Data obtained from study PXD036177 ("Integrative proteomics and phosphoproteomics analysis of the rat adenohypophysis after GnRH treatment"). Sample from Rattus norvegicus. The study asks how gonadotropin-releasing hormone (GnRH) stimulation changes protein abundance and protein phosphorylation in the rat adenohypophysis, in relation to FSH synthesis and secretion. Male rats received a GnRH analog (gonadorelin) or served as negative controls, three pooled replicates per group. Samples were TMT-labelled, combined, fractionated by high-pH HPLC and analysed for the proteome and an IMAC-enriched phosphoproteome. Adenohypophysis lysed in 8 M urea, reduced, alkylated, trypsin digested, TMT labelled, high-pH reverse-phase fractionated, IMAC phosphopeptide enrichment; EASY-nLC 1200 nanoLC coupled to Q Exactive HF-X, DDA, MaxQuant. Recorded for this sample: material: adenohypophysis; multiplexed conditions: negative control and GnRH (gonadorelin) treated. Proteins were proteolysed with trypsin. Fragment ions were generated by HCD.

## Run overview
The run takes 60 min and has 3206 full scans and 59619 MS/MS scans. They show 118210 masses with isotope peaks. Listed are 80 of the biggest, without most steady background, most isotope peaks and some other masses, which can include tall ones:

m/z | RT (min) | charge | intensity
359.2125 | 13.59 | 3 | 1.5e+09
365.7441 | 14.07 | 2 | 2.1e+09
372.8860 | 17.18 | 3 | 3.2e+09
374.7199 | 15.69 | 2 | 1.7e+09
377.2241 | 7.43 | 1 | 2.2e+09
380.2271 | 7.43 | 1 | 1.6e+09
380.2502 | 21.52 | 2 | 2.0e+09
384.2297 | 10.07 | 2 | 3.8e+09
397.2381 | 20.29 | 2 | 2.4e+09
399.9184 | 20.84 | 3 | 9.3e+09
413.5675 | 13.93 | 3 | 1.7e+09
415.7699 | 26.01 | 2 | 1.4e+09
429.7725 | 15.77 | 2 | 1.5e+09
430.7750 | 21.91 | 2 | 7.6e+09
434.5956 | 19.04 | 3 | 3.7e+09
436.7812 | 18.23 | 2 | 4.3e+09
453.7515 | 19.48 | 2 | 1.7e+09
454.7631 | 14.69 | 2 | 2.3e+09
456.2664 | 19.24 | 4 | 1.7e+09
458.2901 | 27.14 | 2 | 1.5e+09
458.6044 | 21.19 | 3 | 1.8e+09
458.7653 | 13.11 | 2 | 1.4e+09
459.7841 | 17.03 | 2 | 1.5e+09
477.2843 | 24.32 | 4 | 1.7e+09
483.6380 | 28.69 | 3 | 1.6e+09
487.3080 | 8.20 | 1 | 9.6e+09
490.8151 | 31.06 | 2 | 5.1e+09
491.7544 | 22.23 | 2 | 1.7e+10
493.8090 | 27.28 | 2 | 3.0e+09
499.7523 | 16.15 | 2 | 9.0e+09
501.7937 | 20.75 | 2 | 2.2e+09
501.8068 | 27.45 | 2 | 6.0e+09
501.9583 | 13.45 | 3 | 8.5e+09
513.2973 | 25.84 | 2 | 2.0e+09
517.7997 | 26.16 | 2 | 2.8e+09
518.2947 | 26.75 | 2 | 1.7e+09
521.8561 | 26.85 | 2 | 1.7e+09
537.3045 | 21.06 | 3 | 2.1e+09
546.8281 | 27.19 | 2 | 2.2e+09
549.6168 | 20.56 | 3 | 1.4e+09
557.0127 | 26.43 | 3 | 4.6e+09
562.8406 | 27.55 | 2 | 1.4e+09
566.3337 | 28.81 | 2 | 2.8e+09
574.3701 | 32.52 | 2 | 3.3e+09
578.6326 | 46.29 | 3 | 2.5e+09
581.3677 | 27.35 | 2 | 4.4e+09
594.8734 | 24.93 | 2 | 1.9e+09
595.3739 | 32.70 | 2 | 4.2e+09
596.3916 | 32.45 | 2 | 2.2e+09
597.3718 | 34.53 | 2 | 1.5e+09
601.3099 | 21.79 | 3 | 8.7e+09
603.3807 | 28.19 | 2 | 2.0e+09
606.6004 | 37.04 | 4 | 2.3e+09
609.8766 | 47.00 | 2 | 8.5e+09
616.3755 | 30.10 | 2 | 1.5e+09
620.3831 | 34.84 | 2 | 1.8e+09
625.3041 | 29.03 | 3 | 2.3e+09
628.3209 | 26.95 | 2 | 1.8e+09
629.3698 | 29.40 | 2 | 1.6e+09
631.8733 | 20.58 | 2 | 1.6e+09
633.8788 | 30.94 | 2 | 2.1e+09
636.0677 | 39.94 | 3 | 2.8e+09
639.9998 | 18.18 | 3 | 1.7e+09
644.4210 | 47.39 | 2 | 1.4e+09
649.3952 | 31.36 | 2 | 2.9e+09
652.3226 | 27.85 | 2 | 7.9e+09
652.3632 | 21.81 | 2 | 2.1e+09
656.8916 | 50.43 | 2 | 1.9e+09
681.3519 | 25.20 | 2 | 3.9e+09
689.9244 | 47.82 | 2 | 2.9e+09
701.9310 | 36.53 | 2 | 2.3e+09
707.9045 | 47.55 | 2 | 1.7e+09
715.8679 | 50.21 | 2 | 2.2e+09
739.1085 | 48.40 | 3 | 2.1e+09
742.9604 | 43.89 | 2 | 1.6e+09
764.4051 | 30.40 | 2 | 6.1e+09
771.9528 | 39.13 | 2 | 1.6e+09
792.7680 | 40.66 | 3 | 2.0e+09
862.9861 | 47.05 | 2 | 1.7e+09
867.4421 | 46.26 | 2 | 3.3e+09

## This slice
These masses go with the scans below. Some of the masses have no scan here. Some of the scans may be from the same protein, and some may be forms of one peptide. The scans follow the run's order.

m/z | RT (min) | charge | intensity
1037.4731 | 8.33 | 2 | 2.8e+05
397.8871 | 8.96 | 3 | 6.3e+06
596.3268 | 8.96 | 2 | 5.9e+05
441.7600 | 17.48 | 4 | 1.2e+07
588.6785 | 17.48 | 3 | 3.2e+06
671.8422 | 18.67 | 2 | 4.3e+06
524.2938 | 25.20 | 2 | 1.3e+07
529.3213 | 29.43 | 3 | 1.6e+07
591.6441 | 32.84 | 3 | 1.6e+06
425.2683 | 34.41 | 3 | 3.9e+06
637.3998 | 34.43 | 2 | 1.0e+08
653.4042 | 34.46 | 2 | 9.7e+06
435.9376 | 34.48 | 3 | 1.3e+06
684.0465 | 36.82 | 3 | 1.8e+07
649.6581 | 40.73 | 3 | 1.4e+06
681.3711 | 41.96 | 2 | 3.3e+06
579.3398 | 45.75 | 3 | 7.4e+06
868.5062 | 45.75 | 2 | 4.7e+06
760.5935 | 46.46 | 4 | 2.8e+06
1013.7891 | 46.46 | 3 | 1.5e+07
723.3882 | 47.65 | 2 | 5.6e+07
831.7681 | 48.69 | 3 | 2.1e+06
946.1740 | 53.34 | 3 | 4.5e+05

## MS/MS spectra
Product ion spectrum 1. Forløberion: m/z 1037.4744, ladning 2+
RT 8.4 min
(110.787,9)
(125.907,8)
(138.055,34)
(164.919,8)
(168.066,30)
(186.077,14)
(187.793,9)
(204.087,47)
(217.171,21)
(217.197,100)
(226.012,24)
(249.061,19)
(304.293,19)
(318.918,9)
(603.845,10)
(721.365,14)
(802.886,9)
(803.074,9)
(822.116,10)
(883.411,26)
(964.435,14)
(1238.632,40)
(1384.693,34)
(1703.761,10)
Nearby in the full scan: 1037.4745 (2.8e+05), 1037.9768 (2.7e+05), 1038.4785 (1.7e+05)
What each peak is: no assignments
Peptide call: unassigned

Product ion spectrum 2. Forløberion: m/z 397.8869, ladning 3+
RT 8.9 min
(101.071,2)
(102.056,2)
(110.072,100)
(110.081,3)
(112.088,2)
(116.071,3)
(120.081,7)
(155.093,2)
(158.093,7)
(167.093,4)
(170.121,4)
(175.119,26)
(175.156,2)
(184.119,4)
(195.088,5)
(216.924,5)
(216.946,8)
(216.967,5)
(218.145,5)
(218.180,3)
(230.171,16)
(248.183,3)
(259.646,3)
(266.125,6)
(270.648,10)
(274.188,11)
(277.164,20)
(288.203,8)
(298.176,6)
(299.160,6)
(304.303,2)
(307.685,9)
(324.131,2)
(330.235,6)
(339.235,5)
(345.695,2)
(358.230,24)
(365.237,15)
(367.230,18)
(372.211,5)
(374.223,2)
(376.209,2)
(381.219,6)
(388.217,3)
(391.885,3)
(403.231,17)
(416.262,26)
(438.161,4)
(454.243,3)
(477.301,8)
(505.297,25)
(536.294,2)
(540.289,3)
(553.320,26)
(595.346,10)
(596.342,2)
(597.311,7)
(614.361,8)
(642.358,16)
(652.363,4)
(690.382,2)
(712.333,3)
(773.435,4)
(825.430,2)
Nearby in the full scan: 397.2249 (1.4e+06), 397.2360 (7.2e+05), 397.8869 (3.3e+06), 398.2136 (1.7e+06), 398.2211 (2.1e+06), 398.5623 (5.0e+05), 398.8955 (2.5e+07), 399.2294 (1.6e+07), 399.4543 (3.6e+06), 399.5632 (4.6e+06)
What each peak is: {"175.12": "y1", "274.19": "y2", "403.23": "y3", "540.29": "y4", "270.65": "y4^2+", "597.31": "y5", "299.16": "y5^2+", "712.33": "y6", "825.43": "y7", "367.23": "b1", "184.12": "b1^2+", "595.35": "b3", "298.18": "b3^2+", "652.36": "b4", "158.09": "y1-NH3", "339.24": "a1", "391.89": "prec-H2O^3+", "167.09": "int(GH-CO)", "195.09": "int(GH)", "324.13": "int(GHE)", "102.06": "imm. E", "110.07": "imm. H", "112.09": "imm. R-NH3", "230.17": "intact tag"}
Peptide call: (+229.16)-HLDGHEVR 0.99

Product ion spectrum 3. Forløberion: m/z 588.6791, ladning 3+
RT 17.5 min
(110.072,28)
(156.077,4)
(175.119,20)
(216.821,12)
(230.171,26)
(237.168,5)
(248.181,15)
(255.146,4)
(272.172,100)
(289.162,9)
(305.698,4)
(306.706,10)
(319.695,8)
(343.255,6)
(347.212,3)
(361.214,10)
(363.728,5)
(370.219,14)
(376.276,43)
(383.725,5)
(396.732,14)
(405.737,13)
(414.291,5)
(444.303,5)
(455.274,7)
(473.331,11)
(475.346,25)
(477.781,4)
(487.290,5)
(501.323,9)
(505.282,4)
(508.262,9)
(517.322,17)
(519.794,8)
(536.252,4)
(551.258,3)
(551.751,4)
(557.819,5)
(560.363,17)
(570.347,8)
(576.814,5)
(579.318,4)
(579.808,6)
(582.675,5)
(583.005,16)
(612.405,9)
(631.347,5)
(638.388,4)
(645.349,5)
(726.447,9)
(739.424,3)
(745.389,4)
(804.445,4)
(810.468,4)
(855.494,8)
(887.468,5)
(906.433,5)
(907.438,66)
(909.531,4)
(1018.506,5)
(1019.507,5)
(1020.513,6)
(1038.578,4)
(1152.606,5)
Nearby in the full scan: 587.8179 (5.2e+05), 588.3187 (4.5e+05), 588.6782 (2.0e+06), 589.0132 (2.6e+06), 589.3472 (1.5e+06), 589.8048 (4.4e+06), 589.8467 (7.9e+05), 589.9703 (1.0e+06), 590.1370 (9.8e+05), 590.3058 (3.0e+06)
What each peak is: {"376.28": "y1", "475.35": "y2", "612.41": "y3", "306.71": "y3^2+", "726.45": "y4", "363.73": "y4^2+", "855.49": "y5", "477.78": "y6^2+", "343.26": "b1", "414.29": "b2", "501.32": "b3", "638.39": "b4", "319.70": "b4^2+", "739.42": "b5", "370.22": "b5^2+", "810.47": "b6", "405.74": "b6^2+", "909.53": "b7", "455.27": "b7^2+", "1038.58": "b8", "519.79": "b8^2+", "576.81": "b9^2+", "645.35": "b10^2+", "361.21": "b5-H2O^2+", "396.73": "b6-H2O^2+", "473.33": "a3", "582.68": "prec-H2O^3+", "583.01": "prec-NH3^3+", "110.07": "imm. H", "230.17": "intact tag"}
Peptide call: (+229.16)-LASHTAVENHVK(+229.16) 0.99

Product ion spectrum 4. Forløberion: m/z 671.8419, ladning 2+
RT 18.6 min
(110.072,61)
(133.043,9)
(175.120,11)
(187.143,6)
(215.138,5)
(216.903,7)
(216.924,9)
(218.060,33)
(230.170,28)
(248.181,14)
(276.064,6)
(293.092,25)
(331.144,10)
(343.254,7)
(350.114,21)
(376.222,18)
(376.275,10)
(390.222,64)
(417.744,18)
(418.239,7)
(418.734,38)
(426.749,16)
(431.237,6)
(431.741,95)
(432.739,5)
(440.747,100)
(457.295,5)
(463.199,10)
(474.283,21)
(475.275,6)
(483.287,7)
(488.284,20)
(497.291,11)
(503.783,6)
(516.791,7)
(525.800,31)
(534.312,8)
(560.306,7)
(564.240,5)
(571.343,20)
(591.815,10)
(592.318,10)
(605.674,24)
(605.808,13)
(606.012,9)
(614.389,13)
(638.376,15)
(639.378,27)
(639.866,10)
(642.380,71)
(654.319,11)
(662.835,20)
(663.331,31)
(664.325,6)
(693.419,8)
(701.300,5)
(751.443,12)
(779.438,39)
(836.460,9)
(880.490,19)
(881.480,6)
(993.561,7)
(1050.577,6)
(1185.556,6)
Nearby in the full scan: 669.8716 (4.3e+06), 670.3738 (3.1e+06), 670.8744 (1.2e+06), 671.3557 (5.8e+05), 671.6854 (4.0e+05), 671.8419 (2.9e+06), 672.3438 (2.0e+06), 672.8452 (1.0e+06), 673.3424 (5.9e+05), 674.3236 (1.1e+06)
What each peak is: {"293.09": "y2", "350.11": "y3", "463.20": "y4", "564.24": "y5", "701.30": "y6", "343.25": "b1", "457.30": "b2", "571.34": "b3", "642.38": "b4", "779.44": "b5", "390.22": "b5^2+", "880.49": "b6", "440.75": "b6^2+", "993.56": "b7", "497.29": "b7^2+", "1050.58": "b8", "525.80": "b8^2+", "605.81": "b9^2+", "276.06": "y2-NH3", "431.74": "b6-H2O^2+", "488.28": "b7-H2O^2+", "516.79": "b8-H2O^2+", "751.44": "a5", "662.84": "prec-H2O^2+", "663.33": "prec-NH3^2+", "187.14": "int(TI-CO)", "215.14": "int(TI)", "218.06": "int(GC(+57.02))", "331.14": "int(IGC(+57.02))", "110.07": "imm. H", "133.04": "imm. C(cam)", "230.17": "intact tag"}
Peptide call: (+229.16)-INNAHTIGC(+57.02)N 0.99

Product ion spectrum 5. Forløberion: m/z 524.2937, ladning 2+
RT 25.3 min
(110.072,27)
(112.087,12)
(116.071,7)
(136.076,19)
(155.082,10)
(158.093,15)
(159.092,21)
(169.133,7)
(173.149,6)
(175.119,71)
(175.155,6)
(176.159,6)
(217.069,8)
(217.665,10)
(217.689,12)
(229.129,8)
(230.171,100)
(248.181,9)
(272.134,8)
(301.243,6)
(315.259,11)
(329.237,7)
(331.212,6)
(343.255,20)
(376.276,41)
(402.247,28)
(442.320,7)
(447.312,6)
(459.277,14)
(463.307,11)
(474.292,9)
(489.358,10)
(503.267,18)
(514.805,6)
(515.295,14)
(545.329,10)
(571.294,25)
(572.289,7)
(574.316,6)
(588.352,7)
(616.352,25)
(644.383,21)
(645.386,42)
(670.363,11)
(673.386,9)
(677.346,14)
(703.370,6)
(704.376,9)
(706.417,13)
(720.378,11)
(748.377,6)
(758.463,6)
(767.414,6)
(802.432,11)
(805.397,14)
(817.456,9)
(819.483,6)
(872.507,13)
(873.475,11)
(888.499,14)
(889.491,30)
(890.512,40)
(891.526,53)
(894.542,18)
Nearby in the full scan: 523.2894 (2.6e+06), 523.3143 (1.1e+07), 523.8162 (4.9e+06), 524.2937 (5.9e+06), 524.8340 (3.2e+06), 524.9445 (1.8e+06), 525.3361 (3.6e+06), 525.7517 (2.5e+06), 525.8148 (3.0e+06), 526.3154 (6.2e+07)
What each peak is: {"175.12": "y1", "503.27": "b3", "616.35": "b4", "802.43": "b5", "873.48": "b6", "158.09": "y1-NH3", "229.13": "y2-NH3", "112.09": "imm. R-NH3", "159.09": "imm. W", "230.17": "intact tag"}
Peptide call: (+229.16)-SGEIWAR 0.90

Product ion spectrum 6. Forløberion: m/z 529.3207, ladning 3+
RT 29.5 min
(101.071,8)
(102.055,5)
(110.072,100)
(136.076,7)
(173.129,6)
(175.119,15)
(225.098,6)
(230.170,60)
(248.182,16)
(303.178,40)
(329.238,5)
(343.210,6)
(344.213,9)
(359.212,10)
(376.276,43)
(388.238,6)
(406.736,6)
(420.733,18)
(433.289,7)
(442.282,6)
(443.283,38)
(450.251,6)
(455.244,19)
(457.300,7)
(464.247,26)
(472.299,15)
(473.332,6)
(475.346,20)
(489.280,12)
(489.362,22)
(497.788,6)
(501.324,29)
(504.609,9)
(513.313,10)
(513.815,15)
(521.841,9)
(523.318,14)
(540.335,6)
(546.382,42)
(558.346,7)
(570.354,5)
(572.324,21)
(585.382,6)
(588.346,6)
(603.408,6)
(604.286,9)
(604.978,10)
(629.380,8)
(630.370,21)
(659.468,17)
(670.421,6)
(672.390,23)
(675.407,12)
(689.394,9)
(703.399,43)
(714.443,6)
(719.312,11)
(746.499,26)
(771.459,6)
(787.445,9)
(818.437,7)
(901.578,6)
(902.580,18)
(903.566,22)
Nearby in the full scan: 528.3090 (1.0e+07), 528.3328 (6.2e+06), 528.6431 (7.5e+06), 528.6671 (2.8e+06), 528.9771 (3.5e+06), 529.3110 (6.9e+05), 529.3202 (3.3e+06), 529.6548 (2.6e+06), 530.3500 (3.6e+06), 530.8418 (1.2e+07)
What each peak is: {"376.28": "y1", "475.35": "y2", "546.38": "y3", "659.47": "y4", "746.50": "y5", "442.28": "y6^2+", "329.24": "b1", "443.28": "b2", "540.34": "b3", "703.40": "b4", "420.73": "b5^2+", "464.25": "b6^2+", "455.24": "b6-H2O^2+", "675.41": "a4", "523.32": "prec-H2O^3+", "225.10": "int(HS)", "110.07": "imm. H", "136.08": "imm. Y", "230.17": "intact tag"}
Peptide call: (+229.16)-VNPYHSIAVK(+229.16) 0.99

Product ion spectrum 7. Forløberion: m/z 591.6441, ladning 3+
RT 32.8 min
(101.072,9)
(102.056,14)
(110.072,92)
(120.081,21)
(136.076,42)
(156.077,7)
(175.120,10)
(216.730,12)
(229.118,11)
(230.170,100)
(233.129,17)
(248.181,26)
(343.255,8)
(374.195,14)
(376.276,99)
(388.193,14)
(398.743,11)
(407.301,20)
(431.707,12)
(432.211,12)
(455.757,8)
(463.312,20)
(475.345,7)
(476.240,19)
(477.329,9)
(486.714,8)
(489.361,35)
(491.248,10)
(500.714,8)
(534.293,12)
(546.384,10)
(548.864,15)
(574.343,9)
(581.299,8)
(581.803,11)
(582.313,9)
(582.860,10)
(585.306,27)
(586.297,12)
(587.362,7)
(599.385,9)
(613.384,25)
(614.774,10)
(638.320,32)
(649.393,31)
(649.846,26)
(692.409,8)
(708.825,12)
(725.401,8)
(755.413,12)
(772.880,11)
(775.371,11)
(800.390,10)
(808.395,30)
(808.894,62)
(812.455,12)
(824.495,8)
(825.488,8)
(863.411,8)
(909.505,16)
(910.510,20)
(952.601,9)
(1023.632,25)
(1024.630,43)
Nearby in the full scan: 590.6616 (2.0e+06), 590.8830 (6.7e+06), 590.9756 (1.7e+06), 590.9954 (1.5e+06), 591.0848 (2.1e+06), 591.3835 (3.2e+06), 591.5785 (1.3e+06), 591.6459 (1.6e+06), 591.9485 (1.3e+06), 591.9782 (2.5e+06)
What each peak is: {"376.28": "y1", "489.36": "y2", "649.39": "y3", "812.46": "y4", "909.51": "y5", "491.25": "b2", "638.32": "b3", "775.37": "b4", "388.19": "b4^2+", "431.71": "b5^2+", "585.31": "prec-NH3^3+", "110.07": "imm. H", "120.08": "imm. F", "136.08": "imm. Y", "230.17": "intact tag", "432.21": "b5^2+ M+1", "910.51": "y5 M+1"}
Peptide call: (+229.16)-C(+57.02)TFHSPYC(+57.02)LK(+229.16) at M+2 0.99

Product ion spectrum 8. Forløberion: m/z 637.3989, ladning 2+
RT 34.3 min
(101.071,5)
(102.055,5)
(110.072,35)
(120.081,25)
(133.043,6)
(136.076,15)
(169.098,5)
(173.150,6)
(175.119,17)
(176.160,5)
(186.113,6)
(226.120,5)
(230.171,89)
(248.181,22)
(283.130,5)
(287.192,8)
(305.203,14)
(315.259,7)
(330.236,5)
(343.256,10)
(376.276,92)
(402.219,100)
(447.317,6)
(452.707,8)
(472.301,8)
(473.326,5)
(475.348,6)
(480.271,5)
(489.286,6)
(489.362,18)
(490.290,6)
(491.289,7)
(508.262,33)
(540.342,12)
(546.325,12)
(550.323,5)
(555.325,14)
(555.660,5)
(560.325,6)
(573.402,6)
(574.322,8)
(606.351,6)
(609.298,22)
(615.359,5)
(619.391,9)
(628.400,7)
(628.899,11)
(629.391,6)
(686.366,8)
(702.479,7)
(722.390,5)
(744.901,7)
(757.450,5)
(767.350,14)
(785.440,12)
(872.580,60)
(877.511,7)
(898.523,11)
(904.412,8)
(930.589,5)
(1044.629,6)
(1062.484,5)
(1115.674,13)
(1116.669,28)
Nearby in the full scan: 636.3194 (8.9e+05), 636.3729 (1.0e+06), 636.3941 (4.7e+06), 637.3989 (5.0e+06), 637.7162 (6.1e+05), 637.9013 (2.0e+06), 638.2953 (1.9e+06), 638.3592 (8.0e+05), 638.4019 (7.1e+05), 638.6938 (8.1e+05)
What each peak is: {"376.28": "y1", "489.36": "y2", "702.48": "y4", "872.58": "y6", "287.19": "b1", "402.22": "b2", "686.37": "b5", "785.44": "b6", "898.52": "b7", "628.40": "prec-H2O^2+", "230.17": "intact tag", "628.90": "prec-H2O^2+ M+1"}
Peptide call: (+229.16)-GN(+0.98)GINVLK(+229.16) 0.50; alternatively (+229.16)-GN(+0.98)GINVIK(+229.16) 0.50

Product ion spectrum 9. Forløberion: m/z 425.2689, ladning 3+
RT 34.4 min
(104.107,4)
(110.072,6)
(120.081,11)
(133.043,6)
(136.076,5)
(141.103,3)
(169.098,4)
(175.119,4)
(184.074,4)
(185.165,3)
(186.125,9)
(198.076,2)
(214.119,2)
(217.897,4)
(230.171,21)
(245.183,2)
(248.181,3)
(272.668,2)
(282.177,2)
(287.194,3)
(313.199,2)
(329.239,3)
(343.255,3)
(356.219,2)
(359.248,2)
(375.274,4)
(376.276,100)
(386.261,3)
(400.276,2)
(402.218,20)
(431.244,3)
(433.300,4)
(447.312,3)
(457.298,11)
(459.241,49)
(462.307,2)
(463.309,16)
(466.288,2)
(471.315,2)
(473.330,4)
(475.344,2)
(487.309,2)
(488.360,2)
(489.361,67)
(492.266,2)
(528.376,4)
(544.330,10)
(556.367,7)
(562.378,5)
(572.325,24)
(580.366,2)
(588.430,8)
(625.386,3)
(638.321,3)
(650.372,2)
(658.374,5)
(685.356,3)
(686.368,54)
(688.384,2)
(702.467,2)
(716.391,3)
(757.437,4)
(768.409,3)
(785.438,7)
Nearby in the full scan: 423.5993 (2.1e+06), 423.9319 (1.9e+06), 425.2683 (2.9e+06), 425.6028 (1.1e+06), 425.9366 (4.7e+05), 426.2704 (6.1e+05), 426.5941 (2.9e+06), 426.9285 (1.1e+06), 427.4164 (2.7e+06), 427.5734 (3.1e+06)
What each peak is: {"376.28": "y1", "489.36": "y2", "245.18": "y2^2+", "588.43": "y3", "702.47": "y4", "287.19": "b1", "402.22": "b2", "459.24": "b3", "572.33": "b4", "686.37": "b5", "785.44": "b6", "359.25": "y1-NH3", "768.41": "b6-NH3", "431.24": "a3", "544.33": "a4", "658.37": "a5", "757.44": "a6", "186.13": "int(NV-CO)", "214.12": "int(NV)", "230.17": "intact tag"}
Peptide call: (+229.16)-GN(+0.98)GINVLK(+229.16) 0.50; alternatively (+229.16)-GN(+0.98)GINVIK(+229.16) 0.50

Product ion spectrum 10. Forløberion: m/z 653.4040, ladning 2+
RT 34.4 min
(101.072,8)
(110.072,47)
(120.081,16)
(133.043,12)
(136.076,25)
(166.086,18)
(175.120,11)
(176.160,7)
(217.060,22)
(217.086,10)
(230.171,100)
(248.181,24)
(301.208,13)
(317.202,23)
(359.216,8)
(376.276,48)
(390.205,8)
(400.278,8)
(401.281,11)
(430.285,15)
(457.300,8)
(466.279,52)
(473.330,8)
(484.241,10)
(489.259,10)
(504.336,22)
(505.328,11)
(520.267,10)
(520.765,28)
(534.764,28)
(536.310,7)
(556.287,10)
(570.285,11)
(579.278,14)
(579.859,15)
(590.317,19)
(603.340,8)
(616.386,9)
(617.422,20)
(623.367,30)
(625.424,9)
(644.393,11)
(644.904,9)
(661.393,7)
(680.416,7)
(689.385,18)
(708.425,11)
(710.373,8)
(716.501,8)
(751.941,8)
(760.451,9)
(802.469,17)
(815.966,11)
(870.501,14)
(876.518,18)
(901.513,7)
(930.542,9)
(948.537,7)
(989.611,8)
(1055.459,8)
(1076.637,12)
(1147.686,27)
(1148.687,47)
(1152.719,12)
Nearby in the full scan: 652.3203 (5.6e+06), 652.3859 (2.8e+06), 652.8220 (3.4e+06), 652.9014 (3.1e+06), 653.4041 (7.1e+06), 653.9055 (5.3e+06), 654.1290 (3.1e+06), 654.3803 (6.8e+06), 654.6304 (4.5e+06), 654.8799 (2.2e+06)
What each peak is: {"376.28": "y1", "504.34": "y2", "617.42": "y3", "876.52": "y5", "989.61": "y6", "317.20": "b1", "430.29": "b2", "590.32": "b3", "689.39": "b4", "802.47": "b5", "661.39": "a4", "644.39": "prec-H2O^2+", "101.07": "imm. Q", "133.04": "imm. C(cam)", "230.17": "intact tag"}
Peptide call: (+229.16)-SIC(+57.02)VIQK(+229.16) 0.99

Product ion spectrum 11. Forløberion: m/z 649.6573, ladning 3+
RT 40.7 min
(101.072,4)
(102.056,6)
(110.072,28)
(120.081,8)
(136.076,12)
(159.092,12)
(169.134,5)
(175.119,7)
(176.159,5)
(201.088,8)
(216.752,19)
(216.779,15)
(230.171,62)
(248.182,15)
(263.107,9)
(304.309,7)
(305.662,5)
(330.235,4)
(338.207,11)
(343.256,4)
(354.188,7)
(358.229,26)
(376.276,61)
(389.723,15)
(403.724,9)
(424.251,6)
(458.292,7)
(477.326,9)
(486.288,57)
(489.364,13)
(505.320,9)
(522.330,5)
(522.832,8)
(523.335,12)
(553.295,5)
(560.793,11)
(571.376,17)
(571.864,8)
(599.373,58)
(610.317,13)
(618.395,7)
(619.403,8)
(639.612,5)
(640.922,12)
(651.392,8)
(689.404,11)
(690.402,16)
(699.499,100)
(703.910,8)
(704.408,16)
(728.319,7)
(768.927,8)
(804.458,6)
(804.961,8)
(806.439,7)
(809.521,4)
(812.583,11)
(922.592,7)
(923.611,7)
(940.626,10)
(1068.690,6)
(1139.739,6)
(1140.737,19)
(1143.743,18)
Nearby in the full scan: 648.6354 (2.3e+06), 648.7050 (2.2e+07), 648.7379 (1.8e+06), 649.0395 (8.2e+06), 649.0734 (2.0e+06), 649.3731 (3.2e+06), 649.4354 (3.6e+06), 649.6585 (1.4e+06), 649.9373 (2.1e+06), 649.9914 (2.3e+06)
What each peak is: {"263.11": "y2", "728.32": "y6", "424.25": "b2", "553.30": "b3", "610.32": "b4", "305.66": "b4^2+", "354.19": "b5^2+", "806.44": "b6", "403.72": "b6^2+", "560.79": "b8^2+", "101.07": "imm. Q", "102.06": "imm. E", "110.07": "imm. H", "159.09": "imm. W", "230.17": "intact tag"}
Peptide call: (+229.16)-GHEGPVWQVAWAHP(+15.99)M 0.35; alternatively (+229.16)-GHEGPVWQVAWAHPM(+15.99) 0.30

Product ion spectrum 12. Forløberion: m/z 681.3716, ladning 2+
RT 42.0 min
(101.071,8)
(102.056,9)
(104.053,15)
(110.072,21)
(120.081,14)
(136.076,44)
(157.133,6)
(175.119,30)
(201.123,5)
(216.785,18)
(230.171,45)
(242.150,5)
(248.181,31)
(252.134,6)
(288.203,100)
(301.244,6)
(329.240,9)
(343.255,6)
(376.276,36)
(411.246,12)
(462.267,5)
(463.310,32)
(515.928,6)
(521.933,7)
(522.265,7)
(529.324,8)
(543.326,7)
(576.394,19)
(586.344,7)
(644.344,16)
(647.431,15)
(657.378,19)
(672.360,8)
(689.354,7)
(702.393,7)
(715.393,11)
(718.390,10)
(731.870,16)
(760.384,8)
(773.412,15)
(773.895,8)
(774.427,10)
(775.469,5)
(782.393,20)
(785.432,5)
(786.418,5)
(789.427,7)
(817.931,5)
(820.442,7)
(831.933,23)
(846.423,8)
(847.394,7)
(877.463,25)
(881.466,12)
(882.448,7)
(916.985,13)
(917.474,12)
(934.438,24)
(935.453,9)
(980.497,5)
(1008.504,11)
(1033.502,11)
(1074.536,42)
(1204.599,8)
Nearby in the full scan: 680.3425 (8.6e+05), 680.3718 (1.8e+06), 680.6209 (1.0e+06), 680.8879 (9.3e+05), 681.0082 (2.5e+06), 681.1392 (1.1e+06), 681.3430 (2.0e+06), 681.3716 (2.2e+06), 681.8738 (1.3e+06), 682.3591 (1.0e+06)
What each peak is: {"175.12": "y1", "288.20": "y2", "718.39": "y6", "1033.50": "y9", "329.24": "b1", "529.32": "b3", "644.34": "b4", "715.39": "b5", "846.42": "b6", "1074.54": "b8", "301.24": "a1", "672.36": "prec-H2O^2+", "102.06": "imm. E", "104.05": "imm. M", "230.17": "intact tag"}
Peptide call: (+229.16)-VAEDAMLDIR 0.99

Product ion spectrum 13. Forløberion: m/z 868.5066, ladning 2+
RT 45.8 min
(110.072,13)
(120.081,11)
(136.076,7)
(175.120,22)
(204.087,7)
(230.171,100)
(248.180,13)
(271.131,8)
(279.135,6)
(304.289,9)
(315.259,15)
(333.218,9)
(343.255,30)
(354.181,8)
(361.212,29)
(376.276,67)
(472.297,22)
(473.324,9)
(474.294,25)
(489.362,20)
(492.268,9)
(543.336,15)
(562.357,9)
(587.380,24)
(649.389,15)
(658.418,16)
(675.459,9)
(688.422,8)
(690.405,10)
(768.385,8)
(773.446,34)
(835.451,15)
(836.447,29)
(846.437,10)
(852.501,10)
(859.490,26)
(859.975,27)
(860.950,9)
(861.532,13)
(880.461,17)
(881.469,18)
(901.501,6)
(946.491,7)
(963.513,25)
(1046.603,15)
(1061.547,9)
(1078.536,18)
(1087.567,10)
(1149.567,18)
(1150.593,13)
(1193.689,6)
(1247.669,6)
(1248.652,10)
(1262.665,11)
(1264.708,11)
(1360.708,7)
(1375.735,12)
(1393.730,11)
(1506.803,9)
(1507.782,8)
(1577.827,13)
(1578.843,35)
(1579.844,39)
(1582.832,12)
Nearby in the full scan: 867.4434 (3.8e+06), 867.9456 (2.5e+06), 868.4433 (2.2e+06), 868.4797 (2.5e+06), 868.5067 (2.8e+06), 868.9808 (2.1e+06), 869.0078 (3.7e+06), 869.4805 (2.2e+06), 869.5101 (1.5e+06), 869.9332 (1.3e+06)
What each peak is: {"376.28": "y1", "489.36": "y2", "675.46": "y4", "861.53": "y6", "1046.60": "y8", "1193.69": "y9", "1264.71": "y10", "1393.73": "y11", "343.26": "b1", "472.30": "b2", "543.34": "b3", "690.41": "b4", "1061.55": "b8", "1247.67": "b10", "1375.74": "y11-H2O", "315.26": "a1", "859.49": "prec-H2O^2+", "859.98": "prec-NH3^2+", "120.08": "imm. F", "230.17": "intact tag"}
Peptide call: (+229.16)-LEAFGQGESVLK(+229.16) 0.99

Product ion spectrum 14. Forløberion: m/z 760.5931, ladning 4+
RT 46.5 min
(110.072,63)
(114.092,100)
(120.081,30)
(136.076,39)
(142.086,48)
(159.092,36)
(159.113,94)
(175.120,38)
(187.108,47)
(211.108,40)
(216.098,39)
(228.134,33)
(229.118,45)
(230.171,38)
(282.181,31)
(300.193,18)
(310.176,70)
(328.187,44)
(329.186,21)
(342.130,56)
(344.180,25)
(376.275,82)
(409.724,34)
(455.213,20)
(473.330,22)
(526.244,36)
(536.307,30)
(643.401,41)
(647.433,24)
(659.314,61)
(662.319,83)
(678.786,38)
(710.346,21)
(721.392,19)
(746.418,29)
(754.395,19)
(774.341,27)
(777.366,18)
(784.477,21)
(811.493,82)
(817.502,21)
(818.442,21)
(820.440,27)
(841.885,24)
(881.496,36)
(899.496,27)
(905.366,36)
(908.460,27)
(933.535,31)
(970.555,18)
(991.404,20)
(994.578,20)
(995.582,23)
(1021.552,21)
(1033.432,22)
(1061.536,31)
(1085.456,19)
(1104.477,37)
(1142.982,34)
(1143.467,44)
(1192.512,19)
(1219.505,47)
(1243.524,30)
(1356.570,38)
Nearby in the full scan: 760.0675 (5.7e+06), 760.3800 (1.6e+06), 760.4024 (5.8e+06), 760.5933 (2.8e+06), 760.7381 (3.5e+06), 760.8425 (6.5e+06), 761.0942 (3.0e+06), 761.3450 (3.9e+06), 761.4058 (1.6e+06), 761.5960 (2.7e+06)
What each peak is: {"175.12": "y1", "659.31": "y5", "774.34": "y6", "905.37": "y7", "1033.43": "y8", "1104.48": "y9", "1219.51": "y10", "1356.57": "y11", "678.79": "y11^2+", "991.40": "y16^2+", "1085.46": "y18^2+", "1142.98": "y19^2+", "1192.51": "y20^2+", "142.09": "b1", "229.12": "b2", "328.19": "b3", "211.11": "b2-H2O", "310.18": "b3-H2O", "114.09": "a1", "300.19": "a3", "110.07": "imm. H", "136.08": "imm. Y"}
Peptide call: (+42.01)-VSVINTVDTSHEDMIHDAQMDYYGTR 0.99

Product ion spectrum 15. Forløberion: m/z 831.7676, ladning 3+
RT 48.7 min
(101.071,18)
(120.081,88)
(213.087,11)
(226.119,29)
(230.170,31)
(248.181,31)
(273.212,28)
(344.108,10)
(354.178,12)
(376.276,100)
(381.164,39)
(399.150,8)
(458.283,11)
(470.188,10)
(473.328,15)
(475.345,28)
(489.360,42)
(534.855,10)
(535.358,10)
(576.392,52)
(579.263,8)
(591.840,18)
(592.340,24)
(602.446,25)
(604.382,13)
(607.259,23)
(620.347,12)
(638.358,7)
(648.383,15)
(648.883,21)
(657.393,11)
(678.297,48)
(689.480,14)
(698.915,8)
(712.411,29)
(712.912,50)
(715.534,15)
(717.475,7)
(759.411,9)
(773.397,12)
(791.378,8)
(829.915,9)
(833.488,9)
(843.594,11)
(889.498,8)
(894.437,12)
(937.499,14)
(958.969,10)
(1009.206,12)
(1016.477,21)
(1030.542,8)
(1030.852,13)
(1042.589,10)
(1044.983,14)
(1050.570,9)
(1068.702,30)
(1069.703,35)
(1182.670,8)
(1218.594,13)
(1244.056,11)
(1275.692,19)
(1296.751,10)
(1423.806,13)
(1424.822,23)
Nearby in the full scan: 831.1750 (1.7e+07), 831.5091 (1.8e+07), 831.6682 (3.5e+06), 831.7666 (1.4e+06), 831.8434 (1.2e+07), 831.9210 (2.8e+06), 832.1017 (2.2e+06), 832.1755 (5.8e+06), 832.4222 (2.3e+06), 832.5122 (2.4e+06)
What each peak is: {"620.35": "y5", "937.50": "y8", "1050.57": "y9", "1275.69": "y11", "638.36": "y11^2+", "759.41": "b5", "1218.59": "b10", "958.97": "y18-NH3^2+", "101.07": "imm. Q", "120.08": "imm. F", "230.17": "intact tag"}
Peptide call: (+229.16)-MQAQATTEGAPQLSMVGLFQR 0.90
Looks chimeric with: (+229.16)-LRPEDITQIQPQQLLLK(+229.16) (3+), giving y1 376.28, y2 489.36, y3 602.45, y4 715.53, y5 843.59, y7 1068.70, b8 1182.67, b10 1423.81

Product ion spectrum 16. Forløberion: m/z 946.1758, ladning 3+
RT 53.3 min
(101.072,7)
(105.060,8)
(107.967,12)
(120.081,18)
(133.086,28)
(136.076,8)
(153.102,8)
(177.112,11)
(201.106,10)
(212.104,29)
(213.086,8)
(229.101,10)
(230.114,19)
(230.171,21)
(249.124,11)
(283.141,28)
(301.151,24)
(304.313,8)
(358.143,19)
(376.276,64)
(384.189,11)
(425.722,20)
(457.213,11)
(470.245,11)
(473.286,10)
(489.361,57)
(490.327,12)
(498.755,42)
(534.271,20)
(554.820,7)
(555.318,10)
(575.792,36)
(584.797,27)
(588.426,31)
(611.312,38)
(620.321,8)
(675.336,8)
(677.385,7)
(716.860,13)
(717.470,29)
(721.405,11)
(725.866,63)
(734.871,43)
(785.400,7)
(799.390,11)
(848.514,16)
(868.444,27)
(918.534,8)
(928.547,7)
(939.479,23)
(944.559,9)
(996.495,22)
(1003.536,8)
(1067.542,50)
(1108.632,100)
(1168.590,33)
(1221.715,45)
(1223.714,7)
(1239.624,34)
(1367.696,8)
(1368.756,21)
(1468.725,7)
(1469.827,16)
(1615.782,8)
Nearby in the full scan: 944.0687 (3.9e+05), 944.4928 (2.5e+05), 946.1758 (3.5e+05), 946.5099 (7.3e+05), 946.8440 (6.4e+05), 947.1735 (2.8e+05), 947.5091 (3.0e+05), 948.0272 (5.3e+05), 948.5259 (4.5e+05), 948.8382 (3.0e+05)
What each peak is: {"376.28": "y1", "489.36": "y2", "588.43": "y3", "717.47": "y4", "848.51": "y5", "473.29": "y6^2+", "1108.63": "y7", "554.82": "y7^2+", "1221.72": "y8", "1368.76": "y9", "1469.83": "y10", "490.33": "b2", "721.41": "b5", "868.44": "b6", "939.48": "b7", "996.50": "b8", "1067.54": "b9", "1168.59": "b10", "1239.62": "b11", "1367.70": "b12", "1468.73": "b13", "1615.78": "b14", "928.55": "y6-NH3", "1003.54": "b9-CH4SO", "201.11": "int(PM-CO)", "212.10": "int(QT-H2O)", "229.10": "int(PM)", "230.11": "int(QT)", "249.12": "int(TF)", "283.14": "int(TAQ-H2O)", "301.15": "int(TAQ)", "358.14": "int(PME)", "457.21": "int(PMEV)", "101.07": "imm. Q", "120.08": "imm. F", "136.08": "imm. Y", "230.17": "intact tag"}
Peptide call: (+229.16)-FISGSM(+15.99)AGATAQTFIYPMEVLK(+229.16) 0.99

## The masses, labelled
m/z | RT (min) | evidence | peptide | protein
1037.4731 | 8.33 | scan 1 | unknown | -
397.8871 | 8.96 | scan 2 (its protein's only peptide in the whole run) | (+229.16)-HLDGHEVR | Tbc1d22a (rests on one peptide)
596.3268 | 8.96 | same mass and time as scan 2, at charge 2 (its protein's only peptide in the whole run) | (+229.16)-HLDGHEVR | Tbc1d22a (rests on one peptide)
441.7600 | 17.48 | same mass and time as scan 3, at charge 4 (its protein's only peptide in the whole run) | (+229.16)-LASHTAVENHVK(+229.16) | Rpia (rests on one peptide)
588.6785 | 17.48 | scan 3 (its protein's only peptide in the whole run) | (+229.16)-LASHTAVENHVK(+229.16) | Rpia (rests on one peptide)
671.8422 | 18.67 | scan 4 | (+229.16)-INNAHTIGC(+57.02)N | Sec13
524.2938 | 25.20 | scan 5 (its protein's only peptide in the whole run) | (+229.16)-SGEIWAR | Cstf3 (rests on one peptide)
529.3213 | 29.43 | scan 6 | (+229.16)-VNPYHSIAVK(+229.16) | Rtl1
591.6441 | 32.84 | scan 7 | (+229.16)-C(+57.02)TFHSPYC(+57.02)LK(+229.16) at M+2 | Rtl1
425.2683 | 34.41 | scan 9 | (+229.16)-GN(+0.98)GINVLK(+229.16) (I or L uncertain) | Slc25a24 (or a close relative)
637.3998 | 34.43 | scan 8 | (+229.16)-GN(+0.98)GINVLK(+229.16) (I or L uncertain) | Slc25a24 (or a close relative)
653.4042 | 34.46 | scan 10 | (+229.16)-SIC(+57.02)VIQK(+229.16) | Msto1
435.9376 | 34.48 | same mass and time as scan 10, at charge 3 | (+229.16)-SIC(+57.02)VIQK(+229.16) | Msto1
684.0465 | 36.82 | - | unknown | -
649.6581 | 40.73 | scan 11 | (+229.16)-GHEGPVWQVAWAHP(+15.99)M (only a guess) | Sec13, if the peptide is right
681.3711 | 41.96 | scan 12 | (+229.16)-VAEDAMLDIR | Rtl1
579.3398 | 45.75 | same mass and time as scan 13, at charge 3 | (+229.16)-LEAFGQGESVLK(+229.16) | Msto1
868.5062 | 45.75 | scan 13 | (+229.16)-LEAFGQGESVLK(+229.16) | Msto1
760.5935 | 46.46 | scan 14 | (+42.01)-VSVINTVDTSHEDMIHDAQMDYYGTR | Sec13
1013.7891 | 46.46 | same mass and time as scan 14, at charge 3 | (+42.01)-VSVINTVDTSHEDMIHDAQMDYYGTR | Sec13
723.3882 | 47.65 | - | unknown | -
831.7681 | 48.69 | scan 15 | (+229.16)-MQAQATTEGAPQLSMVGLFQR | Slc25a24
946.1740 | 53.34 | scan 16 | (+229.16)-FISGSM(+15.99)AGATAQTFIYPMEVLK(+229.16) | Slc25a24

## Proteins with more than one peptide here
- Scans 4 and 14: 2 peptides of Protein SEC13 homolog (Sec13, Q5XFW8). These scans cover residues 2-27 and 145-154 of its 322 residues. Scan 11 may belong here too.
- Scans 6, 7 and 12: 3 peptides of Retrotransposon-like 1 (Rtl1, M0R9G4). These scans cover residues 560-569, 691-700 and 797-806 of its 1635 residues.
- Scans 8, 9, 15 and 16: 3 peptides of Mitochondrial adenyl nucleotide antiporter SLC25A24 (Slc25a24, B1WC67). These scans cover residues 251-258, 290-311 and 411-431 of its 475 residues. 1 of the peptides could also come from a close relative.
- Scans 10 and 13: 2 peptides of Misato mitochondrial distribution and morphology regulator 1 (Msto1, A0A8I6AIT8). These scans cover residues 172-178 and 188-199 of its 586 residues.